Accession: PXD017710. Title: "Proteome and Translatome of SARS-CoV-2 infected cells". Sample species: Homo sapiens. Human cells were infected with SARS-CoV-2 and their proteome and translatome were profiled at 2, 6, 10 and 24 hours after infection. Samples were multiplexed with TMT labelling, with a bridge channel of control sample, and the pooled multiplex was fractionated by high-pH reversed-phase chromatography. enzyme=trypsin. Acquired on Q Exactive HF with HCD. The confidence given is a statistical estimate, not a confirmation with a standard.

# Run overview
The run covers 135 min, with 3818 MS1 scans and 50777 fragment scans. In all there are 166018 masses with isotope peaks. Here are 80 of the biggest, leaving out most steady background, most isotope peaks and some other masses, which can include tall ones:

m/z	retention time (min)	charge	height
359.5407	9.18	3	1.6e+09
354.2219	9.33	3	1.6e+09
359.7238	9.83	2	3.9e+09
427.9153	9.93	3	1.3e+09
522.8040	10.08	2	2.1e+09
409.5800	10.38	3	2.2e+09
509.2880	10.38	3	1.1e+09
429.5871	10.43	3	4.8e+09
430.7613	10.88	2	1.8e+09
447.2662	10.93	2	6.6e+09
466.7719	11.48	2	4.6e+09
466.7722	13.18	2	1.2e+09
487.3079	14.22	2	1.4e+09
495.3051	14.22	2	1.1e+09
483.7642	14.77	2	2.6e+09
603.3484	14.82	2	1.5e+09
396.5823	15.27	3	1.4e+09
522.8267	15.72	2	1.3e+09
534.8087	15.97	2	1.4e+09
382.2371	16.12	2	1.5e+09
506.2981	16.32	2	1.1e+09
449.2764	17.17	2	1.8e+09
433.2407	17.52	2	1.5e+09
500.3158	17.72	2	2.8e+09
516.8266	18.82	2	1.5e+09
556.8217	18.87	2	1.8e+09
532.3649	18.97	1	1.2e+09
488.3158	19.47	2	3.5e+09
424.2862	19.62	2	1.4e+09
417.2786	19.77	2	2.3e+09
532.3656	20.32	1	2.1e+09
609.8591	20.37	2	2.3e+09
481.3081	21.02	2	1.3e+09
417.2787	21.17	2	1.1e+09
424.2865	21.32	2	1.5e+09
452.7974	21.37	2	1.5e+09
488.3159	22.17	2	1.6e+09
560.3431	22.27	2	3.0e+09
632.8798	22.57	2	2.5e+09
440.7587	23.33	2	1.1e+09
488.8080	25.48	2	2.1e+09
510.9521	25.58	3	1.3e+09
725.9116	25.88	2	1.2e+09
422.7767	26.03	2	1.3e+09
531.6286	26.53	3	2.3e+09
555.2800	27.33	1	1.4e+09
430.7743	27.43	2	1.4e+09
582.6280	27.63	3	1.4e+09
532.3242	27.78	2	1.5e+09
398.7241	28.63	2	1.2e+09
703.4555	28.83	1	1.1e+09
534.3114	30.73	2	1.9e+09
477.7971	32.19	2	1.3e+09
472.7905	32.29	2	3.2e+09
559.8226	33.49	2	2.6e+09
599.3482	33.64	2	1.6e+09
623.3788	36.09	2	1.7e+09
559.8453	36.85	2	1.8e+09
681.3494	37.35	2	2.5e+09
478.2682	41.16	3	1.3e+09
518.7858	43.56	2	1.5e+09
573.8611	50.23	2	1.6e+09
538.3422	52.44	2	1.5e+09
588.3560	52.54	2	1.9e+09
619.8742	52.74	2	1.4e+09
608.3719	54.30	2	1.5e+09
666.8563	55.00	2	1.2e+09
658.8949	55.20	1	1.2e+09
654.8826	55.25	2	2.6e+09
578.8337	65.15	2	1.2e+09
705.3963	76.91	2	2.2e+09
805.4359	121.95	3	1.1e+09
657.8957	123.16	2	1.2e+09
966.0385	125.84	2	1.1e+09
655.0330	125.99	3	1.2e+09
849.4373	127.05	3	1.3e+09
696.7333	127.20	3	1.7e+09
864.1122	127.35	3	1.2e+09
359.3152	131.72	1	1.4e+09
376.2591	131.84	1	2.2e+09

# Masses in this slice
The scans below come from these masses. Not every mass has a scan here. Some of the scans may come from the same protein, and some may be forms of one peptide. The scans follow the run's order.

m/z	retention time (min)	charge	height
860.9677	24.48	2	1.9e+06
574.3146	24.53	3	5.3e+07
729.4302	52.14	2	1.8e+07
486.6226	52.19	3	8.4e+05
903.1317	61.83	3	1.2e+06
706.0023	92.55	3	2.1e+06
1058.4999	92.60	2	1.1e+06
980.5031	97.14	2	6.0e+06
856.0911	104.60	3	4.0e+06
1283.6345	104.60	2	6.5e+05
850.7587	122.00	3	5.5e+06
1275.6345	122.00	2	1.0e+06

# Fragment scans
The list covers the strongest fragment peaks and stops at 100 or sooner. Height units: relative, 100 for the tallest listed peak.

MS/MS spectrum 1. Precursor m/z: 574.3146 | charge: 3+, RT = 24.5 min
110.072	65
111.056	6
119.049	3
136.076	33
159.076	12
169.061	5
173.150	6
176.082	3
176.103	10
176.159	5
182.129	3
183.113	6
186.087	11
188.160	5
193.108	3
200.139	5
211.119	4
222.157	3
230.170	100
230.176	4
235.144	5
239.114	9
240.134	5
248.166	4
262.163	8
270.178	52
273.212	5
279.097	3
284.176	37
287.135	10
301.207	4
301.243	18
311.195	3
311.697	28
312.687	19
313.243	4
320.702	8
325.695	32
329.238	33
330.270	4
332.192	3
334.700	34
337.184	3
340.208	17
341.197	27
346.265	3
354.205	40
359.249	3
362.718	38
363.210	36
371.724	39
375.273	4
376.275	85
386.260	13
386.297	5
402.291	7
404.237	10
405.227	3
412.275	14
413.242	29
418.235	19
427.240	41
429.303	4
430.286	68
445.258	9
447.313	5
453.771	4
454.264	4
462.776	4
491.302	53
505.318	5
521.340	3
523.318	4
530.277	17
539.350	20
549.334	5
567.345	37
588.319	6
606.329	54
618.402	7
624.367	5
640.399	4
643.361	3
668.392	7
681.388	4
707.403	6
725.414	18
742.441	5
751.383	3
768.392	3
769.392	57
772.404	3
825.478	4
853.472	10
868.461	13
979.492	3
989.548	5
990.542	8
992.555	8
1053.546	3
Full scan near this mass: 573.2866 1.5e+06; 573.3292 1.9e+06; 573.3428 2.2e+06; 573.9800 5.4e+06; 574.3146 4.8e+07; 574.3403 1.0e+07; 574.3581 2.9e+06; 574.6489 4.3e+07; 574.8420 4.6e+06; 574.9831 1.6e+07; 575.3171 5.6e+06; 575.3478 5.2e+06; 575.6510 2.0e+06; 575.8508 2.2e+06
Putative peptide: [+229.1629]-VTHTGQVYDDK[+229.1629] [99%]
From: NADH dehydrogenase [ubiquinone] iron-sulfur protein 6, mitochondrial (NDUFS6, O75380)
Peak identities:
immonium H	110.072
immonium Y	136.076
int TG	159.076
int GQ	186.087
int TH-CO	211.119
whole tag	230.170
int TH	239.114
int YD	279.097
b3++	284.176
int TGQ	287.135
a1	301.243
b4-H2O++	325.695
b1	329.238
b4++	334.700
b5-H2O++	354.205
y1-NH3	359.249
b5++	363.210
y1	376.275
a2	402.291
b2-H2O	412.275
b6-H2O++	418.235
b6++	427.240
b2	430.286
y2	491.302
a3	539.350
b3-H2O	549.334
b3	567.345
y3-H2O	588.319
y3	606.329
a4	640.399
b4	668.392
b5-H2O	707.403
b5	725.414
y4-H2O	751.383
y4	769.392
a6	825.478
b6	853.472
y5	868.461
y6-NH3	979.492
y7	1053.546

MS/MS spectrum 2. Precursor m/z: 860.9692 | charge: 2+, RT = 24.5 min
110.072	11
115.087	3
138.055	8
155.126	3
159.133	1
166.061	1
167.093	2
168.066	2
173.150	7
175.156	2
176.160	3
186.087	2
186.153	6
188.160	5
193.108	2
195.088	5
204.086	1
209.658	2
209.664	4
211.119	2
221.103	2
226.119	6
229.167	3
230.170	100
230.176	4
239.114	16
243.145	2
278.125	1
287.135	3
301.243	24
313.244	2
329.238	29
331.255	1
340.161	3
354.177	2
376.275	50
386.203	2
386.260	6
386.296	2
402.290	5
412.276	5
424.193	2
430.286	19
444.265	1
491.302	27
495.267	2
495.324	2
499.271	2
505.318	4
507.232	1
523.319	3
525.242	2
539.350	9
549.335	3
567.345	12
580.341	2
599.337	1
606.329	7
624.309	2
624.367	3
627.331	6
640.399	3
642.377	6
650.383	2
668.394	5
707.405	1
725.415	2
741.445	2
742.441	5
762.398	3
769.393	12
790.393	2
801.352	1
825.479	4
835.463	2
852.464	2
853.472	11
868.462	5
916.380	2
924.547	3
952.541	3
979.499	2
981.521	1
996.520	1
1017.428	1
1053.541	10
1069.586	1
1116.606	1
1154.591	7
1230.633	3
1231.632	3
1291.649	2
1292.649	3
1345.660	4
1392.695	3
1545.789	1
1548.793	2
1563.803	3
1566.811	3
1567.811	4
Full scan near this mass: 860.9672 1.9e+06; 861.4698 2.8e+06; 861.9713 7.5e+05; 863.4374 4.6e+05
The same neutral mass as scan 1, in a different charge state and at about the same time. Recurring here: scan 1's b5, b6, y1, y2, y3, y4, y5 and y7.
Putative peptide: [+229.1629]-VTHTGQVYDDK[+229.1629] [99%]
From: NADH dehydrogenase [ubiquinone] iron-sulfur protein 6, mitochondrial (NDUFS6, O75380)
Peak identities:
immonium H	110.072
int GQ	186.087
int TH-CO	211.119
int TH-H2O	221.103
whole tag	230.170
int TH	239.114
int TGQ	287.135
a1	301.243
b1	329.238
int THT	340.161
y1	376.275
int TGQV	386.203
a2	402.290
b2-H2O	412.276
int HTGQ	424.193
b2	430.286
y2	491.302
a3	539.350
b3-H2O	549.335
b3	567.345
y3	606.329
a4	640.399
b4-H2O	650.383
b4	668.394
b5-H2O	707.405
b5	725.415
y4	769.393
a6	825.479
b6-H2O	835.463
b6	853.472
y5	868.462
a7	924.547
b7	952.541
y6-NH3	979.499
y6	996.520
y7	1053.541
y8	1154.591
b9	1230.633
b9 13C	1231.632
y9	1291.649
b10	1345.660
y10	1392.695

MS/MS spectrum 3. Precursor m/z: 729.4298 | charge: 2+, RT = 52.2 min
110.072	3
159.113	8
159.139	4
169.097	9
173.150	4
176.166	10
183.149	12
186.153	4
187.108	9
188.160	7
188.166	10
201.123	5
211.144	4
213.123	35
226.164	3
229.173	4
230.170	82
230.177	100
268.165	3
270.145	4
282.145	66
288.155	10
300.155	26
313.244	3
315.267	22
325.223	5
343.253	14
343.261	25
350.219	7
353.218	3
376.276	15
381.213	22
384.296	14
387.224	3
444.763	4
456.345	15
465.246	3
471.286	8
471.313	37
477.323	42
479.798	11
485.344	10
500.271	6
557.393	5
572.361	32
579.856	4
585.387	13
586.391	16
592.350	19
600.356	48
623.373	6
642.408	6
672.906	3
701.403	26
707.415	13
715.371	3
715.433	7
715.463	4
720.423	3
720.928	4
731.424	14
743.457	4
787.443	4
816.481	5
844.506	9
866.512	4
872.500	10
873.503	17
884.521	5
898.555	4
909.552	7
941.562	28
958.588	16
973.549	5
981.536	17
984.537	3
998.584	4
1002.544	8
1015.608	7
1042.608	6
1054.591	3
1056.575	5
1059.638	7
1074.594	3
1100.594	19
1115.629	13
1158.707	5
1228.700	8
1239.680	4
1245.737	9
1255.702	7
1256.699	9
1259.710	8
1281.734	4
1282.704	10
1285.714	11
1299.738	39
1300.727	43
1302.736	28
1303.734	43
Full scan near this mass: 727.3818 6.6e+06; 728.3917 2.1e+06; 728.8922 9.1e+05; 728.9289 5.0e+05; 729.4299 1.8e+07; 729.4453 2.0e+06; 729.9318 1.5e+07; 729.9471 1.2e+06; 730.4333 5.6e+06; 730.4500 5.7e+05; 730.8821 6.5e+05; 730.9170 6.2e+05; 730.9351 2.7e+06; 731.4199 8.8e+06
Putative peptide: [+42.0106]-AVSVTPIRDTK[+229.1629] [99%]
From: Muscleblind-like protein 1 (MBNL1, Q9NR56)
Peak identities:
b2	213.123
whole tag	230.170
int SVT-H2O	270.145
b3-H2O	282.145
int SVT	288.155
b3	300.155
y1	376.276
b4-H2O	381.213
int VSVT	387.224
y6-NH3++	471.286
y2	477.323
y6++	479.798
b5	500.271
y8++	579.856
y3	592.350
y9++	623.373
y10++	672.906
precursor-H2O++	720.423
precursor-H2O++ 13C	720.928
y4-NH3	731.424
y5-NH3	844.506
b8	866.512
y6-NH3	941.562
y6	958.588
b9	981.536
y7-NH3	1042.608
y7	1059.638
y8	1158.707
y9-NH3	1228.700
y9	1245.737

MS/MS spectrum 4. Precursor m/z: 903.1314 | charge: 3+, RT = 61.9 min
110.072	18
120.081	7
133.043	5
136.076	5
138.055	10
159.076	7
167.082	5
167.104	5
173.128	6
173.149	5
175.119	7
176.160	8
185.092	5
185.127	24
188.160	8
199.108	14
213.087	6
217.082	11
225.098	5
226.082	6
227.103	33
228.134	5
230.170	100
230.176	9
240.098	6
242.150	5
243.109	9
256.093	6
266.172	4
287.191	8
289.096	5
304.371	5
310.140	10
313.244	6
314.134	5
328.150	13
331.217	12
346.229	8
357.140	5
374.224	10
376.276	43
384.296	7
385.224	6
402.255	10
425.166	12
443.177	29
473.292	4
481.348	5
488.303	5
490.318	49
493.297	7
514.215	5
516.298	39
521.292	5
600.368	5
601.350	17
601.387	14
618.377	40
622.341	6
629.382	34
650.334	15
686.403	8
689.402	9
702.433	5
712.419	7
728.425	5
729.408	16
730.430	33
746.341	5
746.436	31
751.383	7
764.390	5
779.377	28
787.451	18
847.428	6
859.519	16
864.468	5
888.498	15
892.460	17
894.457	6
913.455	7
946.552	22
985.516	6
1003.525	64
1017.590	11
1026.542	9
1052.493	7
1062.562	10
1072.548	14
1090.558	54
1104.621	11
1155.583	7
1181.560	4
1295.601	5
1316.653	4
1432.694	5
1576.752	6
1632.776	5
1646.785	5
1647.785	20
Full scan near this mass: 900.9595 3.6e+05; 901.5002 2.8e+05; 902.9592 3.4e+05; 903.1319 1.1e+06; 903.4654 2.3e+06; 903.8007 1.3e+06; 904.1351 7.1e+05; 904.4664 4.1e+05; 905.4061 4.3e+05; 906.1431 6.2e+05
Putative peptide: [+229.1629]-TANLTGTDSPETDASASLQQNK[+229.1629] [99%]
From: Partitioning defective 3 homolog B (PARD3B, Q8TEW8)
Peak identities:
int TG	159.076
int SP-H2O	167.082
int SP	185.092
int PE-CO	199.108
int TD	217.082
int PE	227.103
int NL	228.134
whole tag	230.170
int LQ	242.150
int QN	243.109
int PET-H2O	310.140
int SPE	314.134
int PET	328.150
b1	331.217
y1	376.276
b2	402.255
int PETD	443.177
y2-NH3	473.292
a3	488.303
y2	490.318
int PETDA	514.215
b3	516.298
y3-H2O	600.368
y3-NH3	601.350
a4	601.387
y3	618.377
b4	629.382
a5	702.433
b5-H2O	712.419
y4-H2O	728.425
y4-NH3	729.408
b5	730.430
y4	746.436
b6	787.451
y5	859.519
b7	888.498
y6	946.552
b8-H2O	985.516
b8	1003.525
y7	1017.590
a9	1062.562
b9-H2O	1072.548
b9	1090.558
y8	1104.621
b11	1316.653

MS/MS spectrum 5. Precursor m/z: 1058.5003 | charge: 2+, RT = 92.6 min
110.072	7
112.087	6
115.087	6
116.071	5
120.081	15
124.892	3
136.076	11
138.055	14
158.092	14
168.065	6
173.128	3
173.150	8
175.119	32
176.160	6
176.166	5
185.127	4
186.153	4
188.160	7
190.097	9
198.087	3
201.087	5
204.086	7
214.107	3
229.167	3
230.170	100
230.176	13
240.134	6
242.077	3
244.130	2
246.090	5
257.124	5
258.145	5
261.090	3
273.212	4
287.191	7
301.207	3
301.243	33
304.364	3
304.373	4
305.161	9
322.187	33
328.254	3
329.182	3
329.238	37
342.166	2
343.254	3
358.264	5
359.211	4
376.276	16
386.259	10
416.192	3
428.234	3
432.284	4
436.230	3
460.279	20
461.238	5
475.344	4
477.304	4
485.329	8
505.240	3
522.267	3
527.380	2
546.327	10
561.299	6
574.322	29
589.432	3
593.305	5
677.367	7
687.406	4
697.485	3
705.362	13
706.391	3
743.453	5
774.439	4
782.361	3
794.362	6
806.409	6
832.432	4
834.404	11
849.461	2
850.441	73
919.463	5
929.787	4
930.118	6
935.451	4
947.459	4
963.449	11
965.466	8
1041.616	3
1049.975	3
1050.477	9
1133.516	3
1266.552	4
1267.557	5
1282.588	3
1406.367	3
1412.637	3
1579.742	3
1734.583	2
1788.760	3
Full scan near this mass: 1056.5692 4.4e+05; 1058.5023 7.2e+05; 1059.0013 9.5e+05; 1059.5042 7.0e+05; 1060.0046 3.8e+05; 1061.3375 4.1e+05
Putative peptide: [+229.1629]-VMNMEESTN[+0.9840]GSLAAEFR [99%]
From: Signal transducer and activator of transcription 1-alpha/beta (STAT1, P42224)
Peak identities:
immonium R-NH3	112.087
immonium F	120.081
y1-NH3	158.092
y1	175.119
int LA	185.127
int AE	201.087
whole tag	230.170
int GSL-H2O	240.134
int MN	246.090
int GSL	258.145
int ME	261.090
a1	301.243
y2-NH3	305.161
y2	322.187
int GSLA	329.182
b1	329.238
a2	432.284
b2	460.279
y4-NH3	505.240
y4	522.267
a3	546.327
b3	574.322
y5	593.305
a4	677.367
b4	705.362
y6	706.391
a5	806.409
y8-H2O	832.432
b5	834.404
y8	850.441
a6	935.451
y9-H2O	947.459
b6	963.449
y9	965.466
precursor-NH3++	1049.975
b7	1050.477
b8-H2O	1133.516
b9	1266.552
b9 13C	1267.557
y12	1282.588

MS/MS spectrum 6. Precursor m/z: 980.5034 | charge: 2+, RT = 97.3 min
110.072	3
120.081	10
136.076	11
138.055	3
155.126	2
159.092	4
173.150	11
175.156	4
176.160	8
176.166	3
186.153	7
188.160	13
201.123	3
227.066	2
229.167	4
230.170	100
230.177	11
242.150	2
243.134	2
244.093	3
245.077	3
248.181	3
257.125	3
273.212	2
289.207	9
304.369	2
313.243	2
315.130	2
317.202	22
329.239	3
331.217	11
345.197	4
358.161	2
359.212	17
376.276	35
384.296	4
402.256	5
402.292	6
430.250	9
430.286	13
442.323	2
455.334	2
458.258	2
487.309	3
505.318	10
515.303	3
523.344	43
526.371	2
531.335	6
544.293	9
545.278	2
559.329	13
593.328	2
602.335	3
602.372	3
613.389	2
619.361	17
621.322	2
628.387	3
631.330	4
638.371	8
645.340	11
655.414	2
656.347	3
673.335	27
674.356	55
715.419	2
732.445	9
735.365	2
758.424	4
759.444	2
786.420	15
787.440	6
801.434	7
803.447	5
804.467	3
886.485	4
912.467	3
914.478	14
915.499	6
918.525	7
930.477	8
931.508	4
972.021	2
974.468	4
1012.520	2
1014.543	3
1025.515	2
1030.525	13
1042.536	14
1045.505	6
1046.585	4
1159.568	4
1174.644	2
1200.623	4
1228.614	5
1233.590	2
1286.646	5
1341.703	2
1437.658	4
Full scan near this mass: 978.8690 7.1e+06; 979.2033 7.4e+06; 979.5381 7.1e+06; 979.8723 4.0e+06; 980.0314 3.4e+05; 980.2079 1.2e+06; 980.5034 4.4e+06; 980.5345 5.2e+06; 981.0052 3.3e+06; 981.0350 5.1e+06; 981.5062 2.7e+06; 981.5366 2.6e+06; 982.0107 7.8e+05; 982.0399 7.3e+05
Putative peptide: [+229.1629]-SLEDLQDEYDFK[+229.1629] [99%]
From: Signal transducer and activator of transcription 1-alpha/beta (STAT1, P42224)
Peak identities:
immonium F	120.081
immonium Y	136.076
whole tag	230.170
a1	289.207
b1	317.202
int LED	358.161
y1	376.276
a2	402.292
b2	430.286
y2	523.344
a3	531.335
b3	559.329
y3	638.371
b4-H2O	656.347
b4	674.356
a5	759.444
b5	787.440
y4	801.434
y5-H2O	912.467
b6	915.499
y5	930.477
b7-H2O	1012.520
b7	1030.525
y6	1045.505
b8	1159.568
y8	1286.646
b10	1437.658
Probably co-isolated: [+229.1629]-EANELQQWINEK[+229.1629] [z=2] - b2 430.250, y2 505.318, b3 544.293, y3 619.361, b4 673.335, y4 732.445, b5 786.420, b6 914.478, y5 918.525, b7 1042.536, y6 1046.585, y7 1174.644, b8 1228.614, b9 1341.703

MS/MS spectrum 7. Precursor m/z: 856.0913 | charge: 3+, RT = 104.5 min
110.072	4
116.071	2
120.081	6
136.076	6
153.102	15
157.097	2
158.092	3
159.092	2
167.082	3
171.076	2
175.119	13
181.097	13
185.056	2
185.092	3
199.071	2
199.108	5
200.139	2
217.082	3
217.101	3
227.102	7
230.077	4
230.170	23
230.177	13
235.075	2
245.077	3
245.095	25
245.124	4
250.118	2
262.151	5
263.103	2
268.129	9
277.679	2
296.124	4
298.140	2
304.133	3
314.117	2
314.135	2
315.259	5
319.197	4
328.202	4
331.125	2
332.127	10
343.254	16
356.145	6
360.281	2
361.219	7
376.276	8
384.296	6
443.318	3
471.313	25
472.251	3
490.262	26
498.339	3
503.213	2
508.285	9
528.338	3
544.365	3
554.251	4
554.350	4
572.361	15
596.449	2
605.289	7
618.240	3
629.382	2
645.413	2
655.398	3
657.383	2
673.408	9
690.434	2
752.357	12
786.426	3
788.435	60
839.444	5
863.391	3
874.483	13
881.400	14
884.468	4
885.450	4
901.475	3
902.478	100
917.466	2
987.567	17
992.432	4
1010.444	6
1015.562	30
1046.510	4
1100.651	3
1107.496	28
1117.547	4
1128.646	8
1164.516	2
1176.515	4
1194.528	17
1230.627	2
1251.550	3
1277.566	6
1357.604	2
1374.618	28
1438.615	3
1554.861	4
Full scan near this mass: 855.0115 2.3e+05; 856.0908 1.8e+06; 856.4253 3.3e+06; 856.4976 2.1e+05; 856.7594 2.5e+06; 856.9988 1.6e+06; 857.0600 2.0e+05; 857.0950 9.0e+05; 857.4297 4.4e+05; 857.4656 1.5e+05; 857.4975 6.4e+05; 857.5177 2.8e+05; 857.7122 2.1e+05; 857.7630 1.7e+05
Putative peptide: [+229.1629]-LQTTDNLLPM[+15.9949]SPEEFDEVSR [99%]
From: Signal transducer and activator of transcription 1-alpha/beta (STAT1, P42224)
Peak identities:
immonium F	120.081
int SP-CO	157.097
y1-NH3	158.092
int SP-H2O	167.082
y1	175.119
int SP	185.092
int TD-H2O	199.071
int PE-CO	199.108
int TD	217.082
int PM[+15.9949]-CO	217.101
int PE	227.102
int DN	230.077
whole tag	230.170
int M[+15.9949]S	235.075
int DE	245.077
int PM[+15.9949]	245.095
y2-NH3	245.124
y2	262.151
int FD	263.103
int SPE-H2O	296.124
int PM[+15.9949]S-H2O	314.117
int SPE	314.135
a1	315.259
int TDN	331.125
int PM[+15.9949]S	332.127
b1	343.254
int PEE	356.145
y3	361.219
a2	443.318
b2	471.313
y4-H2O	472.251
y4	490.262
int PEEF	503.213
a3	544.365
y9++	554.251
b3-H2O	554.350
b3	572.361
y5	605.289
int PEEFD	618.240
a4	645.413
b4-H2O	655.398
b4	673.408
y6	752.357
b5	788.435
y7-H2O	863.391
a6	874.483
y7	881.400
b6-H2O	884.468
b6-NH3	885.450
b6	902.478
a7	987.567
y8-H2O	992.432
y8	1010.444
b7	1015.562
a8	1100.651
y9	1107.496
b8	1128.646
y10-H2O	1176.515
y10	1194.528
y11-CH4SO	1277.566
y12-CH4SO	1374.618
y12	1438.615

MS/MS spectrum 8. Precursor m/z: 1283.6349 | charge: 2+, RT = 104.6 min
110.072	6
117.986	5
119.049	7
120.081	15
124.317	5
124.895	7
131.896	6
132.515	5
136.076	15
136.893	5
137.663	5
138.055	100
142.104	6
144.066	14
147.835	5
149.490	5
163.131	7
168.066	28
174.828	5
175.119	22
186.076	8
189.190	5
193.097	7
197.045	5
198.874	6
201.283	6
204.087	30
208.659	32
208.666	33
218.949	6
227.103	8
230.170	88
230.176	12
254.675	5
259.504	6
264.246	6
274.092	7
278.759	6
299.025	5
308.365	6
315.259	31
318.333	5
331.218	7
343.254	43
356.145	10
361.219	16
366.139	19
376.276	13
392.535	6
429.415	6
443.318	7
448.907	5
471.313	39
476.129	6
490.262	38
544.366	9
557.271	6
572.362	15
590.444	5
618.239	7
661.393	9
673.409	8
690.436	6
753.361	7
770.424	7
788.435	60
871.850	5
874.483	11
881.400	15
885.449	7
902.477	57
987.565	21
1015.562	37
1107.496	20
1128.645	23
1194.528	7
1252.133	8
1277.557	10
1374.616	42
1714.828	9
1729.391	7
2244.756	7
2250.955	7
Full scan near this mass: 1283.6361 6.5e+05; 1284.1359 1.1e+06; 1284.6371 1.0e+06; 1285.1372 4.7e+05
The same neutral mass as scan 7, in a different charge state and at about the same time. Recurring here: that scan's b7, b8, y1, y3, y4, y7, y9 and y10.
Putative peptide: [+229.1629]-LQTTDNLLPM[+15.9949]SPEEFDEVSR [99%]
From: Signal transducer and activator of transcription 1-alpha/beta (STAT1, P42224)
Peak identities:
immonium F	120.081
y1	175.119
whole tag	230.170
a1	315.259
b1	343.254
int PEE	356.145
y3	361.219
a2	443.318
b2	471.313
y4	490.262
a3	544.366
b3	572.362
int PEEFD	618.239
b4	673.409
b5-H2O	770.424
b5	788.435
a6	874.483
y7	881.400
b6-NH3	885.449
b6	902.477
a7	987.565
b7	1015.562
y9	1107.496
b8	1128.645
y10	1194.528
y11-CH4SO	1277.557
y12-CH4SO	1374.616
y15-CH4SO	1714.828

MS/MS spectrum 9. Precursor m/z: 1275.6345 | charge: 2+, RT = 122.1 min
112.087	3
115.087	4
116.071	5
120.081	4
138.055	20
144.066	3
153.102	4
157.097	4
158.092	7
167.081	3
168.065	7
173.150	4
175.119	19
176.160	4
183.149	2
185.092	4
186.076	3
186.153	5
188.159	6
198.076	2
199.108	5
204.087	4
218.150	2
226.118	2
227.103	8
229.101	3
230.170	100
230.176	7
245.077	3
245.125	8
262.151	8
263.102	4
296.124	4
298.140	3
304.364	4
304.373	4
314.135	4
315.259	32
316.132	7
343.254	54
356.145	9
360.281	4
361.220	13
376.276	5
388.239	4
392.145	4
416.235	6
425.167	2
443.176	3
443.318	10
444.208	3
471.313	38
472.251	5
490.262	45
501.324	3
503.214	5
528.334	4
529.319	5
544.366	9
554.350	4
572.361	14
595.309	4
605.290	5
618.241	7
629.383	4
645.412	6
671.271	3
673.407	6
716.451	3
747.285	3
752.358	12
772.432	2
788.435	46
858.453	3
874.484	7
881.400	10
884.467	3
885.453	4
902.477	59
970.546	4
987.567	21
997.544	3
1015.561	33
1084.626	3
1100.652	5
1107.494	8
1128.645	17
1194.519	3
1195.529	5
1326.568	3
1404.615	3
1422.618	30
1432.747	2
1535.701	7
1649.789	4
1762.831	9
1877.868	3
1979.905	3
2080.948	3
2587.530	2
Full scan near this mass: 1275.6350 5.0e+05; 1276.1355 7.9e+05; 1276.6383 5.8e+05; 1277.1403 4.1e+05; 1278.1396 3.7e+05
Relative to scan 7, this peptide measures about 16.00 Da lighter. Recurring here: scan 7's y2, y3, y4, y5, y6, y7, y9 and y10. Shifted by that mass: that scan's y12 to 1422.618.
Putative peptide: [+229.1629]-LQTTDNLLPMSPEEFDEVSR [99%]
From: Signal transducer and activator of transcription 1-alpha/beta (STAT1, P42224)
Peak identities:
immonium R-NH3	112.087
immonium F	120.081
int SP-CO	157.097
y1-NH3	158.092
int SP-H2O	167.081
y1	175.119
int SP	185.092
int PE-CO	199.108
int PE	227.103
int PM	229.101
whole tag	230.170
int DE	245.077
y2-NH3	245.125
y2	262.151
int FD	263.102
int SPE-H2O	296.124
int SPE	314.135
a1	315.259
int PMS	316.132
b1	343.254
int PEE	356.145
y3	361.220
int EFD	392.145
int SPEE	443.176
a2	443.318
int TDNL	444.208
b2	471.313
y4-H2O	472.251
y4	490.262
int PEEF	503.214
a3	544.366
b3-H2O	554.350
b3	572.361
y5	605.290
int PEEFD	618.241
a4	645.412
int PMSPEE	671.271
b4	673.407
int PEEFDE	747.285
y6	752.358
b5	788.435
a6	874.484
y7	881.400
b6-H2O	884.467
b6-NH3	885.453
b6	902.477
a7	987.567
b7-H2O	997.544
b7	1015.561
a8	1100.652
y9	1107.494
b8	1128.645
y10	1194.519
y12-H2O	1404.615
y12	1422.618
y13	1535.701
y15	1762.831
y16	1877.868

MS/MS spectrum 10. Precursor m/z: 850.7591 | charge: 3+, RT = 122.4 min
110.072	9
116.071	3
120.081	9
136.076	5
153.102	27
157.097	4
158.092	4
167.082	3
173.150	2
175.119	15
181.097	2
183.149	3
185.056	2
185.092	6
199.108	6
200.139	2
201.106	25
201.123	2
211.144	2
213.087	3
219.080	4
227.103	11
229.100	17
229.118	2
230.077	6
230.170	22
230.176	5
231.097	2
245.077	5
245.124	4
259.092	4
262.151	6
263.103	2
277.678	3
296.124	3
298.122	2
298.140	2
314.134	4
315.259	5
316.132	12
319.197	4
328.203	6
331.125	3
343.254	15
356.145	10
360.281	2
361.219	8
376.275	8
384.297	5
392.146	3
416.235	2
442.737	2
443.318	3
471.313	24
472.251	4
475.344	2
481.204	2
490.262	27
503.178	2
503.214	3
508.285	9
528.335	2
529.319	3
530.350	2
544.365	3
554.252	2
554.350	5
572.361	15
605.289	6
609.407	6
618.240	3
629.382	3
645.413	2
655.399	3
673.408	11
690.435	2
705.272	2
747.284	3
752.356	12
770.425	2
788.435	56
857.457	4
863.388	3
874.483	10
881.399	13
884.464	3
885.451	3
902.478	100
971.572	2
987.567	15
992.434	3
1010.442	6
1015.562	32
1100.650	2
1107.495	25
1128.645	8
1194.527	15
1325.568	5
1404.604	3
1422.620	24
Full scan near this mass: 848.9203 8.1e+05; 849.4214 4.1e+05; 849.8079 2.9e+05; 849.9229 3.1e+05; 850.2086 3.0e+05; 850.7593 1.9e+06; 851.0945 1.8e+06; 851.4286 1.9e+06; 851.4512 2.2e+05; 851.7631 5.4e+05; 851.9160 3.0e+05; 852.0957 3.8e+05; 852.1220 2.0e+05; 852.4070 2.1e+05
Same neutral mass as scan 9, in a different charge state and at about the same time. The peaks in common include that scan's y3, y4, y5, y6, y7, y9, y10 and y12.
Putative peptide: [+229.1629]-LQTTDNLLPMSPEEFDEVSR [99%]
From: Signal transducer and activator of transcription 1-alpha/beta (STAT1, P42224)
Peak identities:
immonium F	120.081
int SP-CO	157.097
y1-NH3	158.092
int SP-H2O	167.082
y1	175.119
int LP-CO	183.149
int SP	185.092
int PE-CO	199.108
int PM-CO	201.106
int EV-CO	201.123
int LP	211.144
int MS	219.080
int PE	227.103
int PM	229.100
int EV	229.118
int DN	230.077
whole tag	230.170
int EE-CO	231.097
int DE	245.077
y2-NH3	245.124
int EE	259.092
y2	262.151
int FD	263.103
int SPE-H2O	296.124
int PMS-H2O	298.122
int SPE	314.134
a1	315.259
int PMS	316.132
int TDN	331.125
b1	343.254
int PEE	356.145
y3	361.219
int EFD	392.146
a2	443.318
b2	471.313
y4-H2O	472.251
y4	490.262
int PEEF	503.214
a3	544.365
y9++	554.252
b3-H2O	554.350
b3	572.361
y5	605.289
int PEEFD	618.240
a4	645.413
b4-H2O	655.399
b4	673.408
int PEEFDE	747.284
y6	752.356
b5-H2O	770.425
b5	788.435
y7-H2O	863.388
a6	874.483
y7	881.399
b6-H2O	884.464
b6-NH3	885.451
b6	902.478
a7	987.567
y8-H2O	992.434
y8	1010.442
b7	1015.562
a8	1100.650
y9	1107.495
b8	1128.645
y10	1194.527
y11	1325.568
y12-H2O	1404.604
y12	1422.620

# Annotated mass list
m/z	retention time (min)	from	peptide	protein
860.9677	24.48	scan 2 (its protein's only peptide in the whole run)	[+229.1629]-VTHTGQVYDDK[+229.1629]	NDUFS6 (rests on one peptide)
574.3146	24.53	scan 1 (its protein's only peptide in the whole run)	[+229.1629]-VTHTGQVYDDK[+229.1629]	NDUFS6 (rests on one peptide)
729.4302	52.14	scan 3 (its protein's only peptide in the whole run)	[+42.0106]-AVSVTPIRDTK[+229.1629]	MBNL1 (rests on one peptide)
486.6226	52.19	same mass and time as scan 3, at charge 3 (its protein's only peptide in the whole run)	[+42.0106]-AVSVTPIRDTK[+229.1629]	MBNL1 (rests on one peptide)
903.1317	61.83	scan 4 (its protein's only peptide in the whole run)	[+229.1629]-TANLTGTDSPETDASASLQQNK[+229.1629]	PARD3B (rests on one peptide)
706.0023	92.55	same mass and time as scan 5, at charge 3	[+229.1629]-VMNMEESTN[+0.9840]GSLAAEFR	STAT1
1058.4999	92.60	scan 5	[+229.1629]-VMNMEESTN[+0.9840]GSLAAEFR	STAT1
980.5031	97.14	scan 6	[+229.1629]-SLEDLQDEYDFK[+229.1629]	STAT1
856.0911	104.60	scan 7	[+229.1629]-LQTTDNLLPM[+15.9949]SPEEFDEVSR	STAT1
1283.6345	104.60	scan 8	[+229.1629]-LQTTDNLLPM[+15.9949]SPEEFDEVSR	STAT1
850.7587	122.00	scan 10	[+229.1629]-LQTTDNLLPMSPEEFDEVSR	STAT1
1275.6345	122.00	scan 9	[+229.1629]-LQTTDNLLPMSPEEFDEVSR	STAT1

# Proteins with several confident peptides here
- Scans 5, 6, 7, 8, 9 and 10: 3 peptides of Signal transducer and activator of transcription 1-alpha/beta (STAT1, P42224). These scans cover residues 162-173, 389-405 and 717-736 of its 750 residues.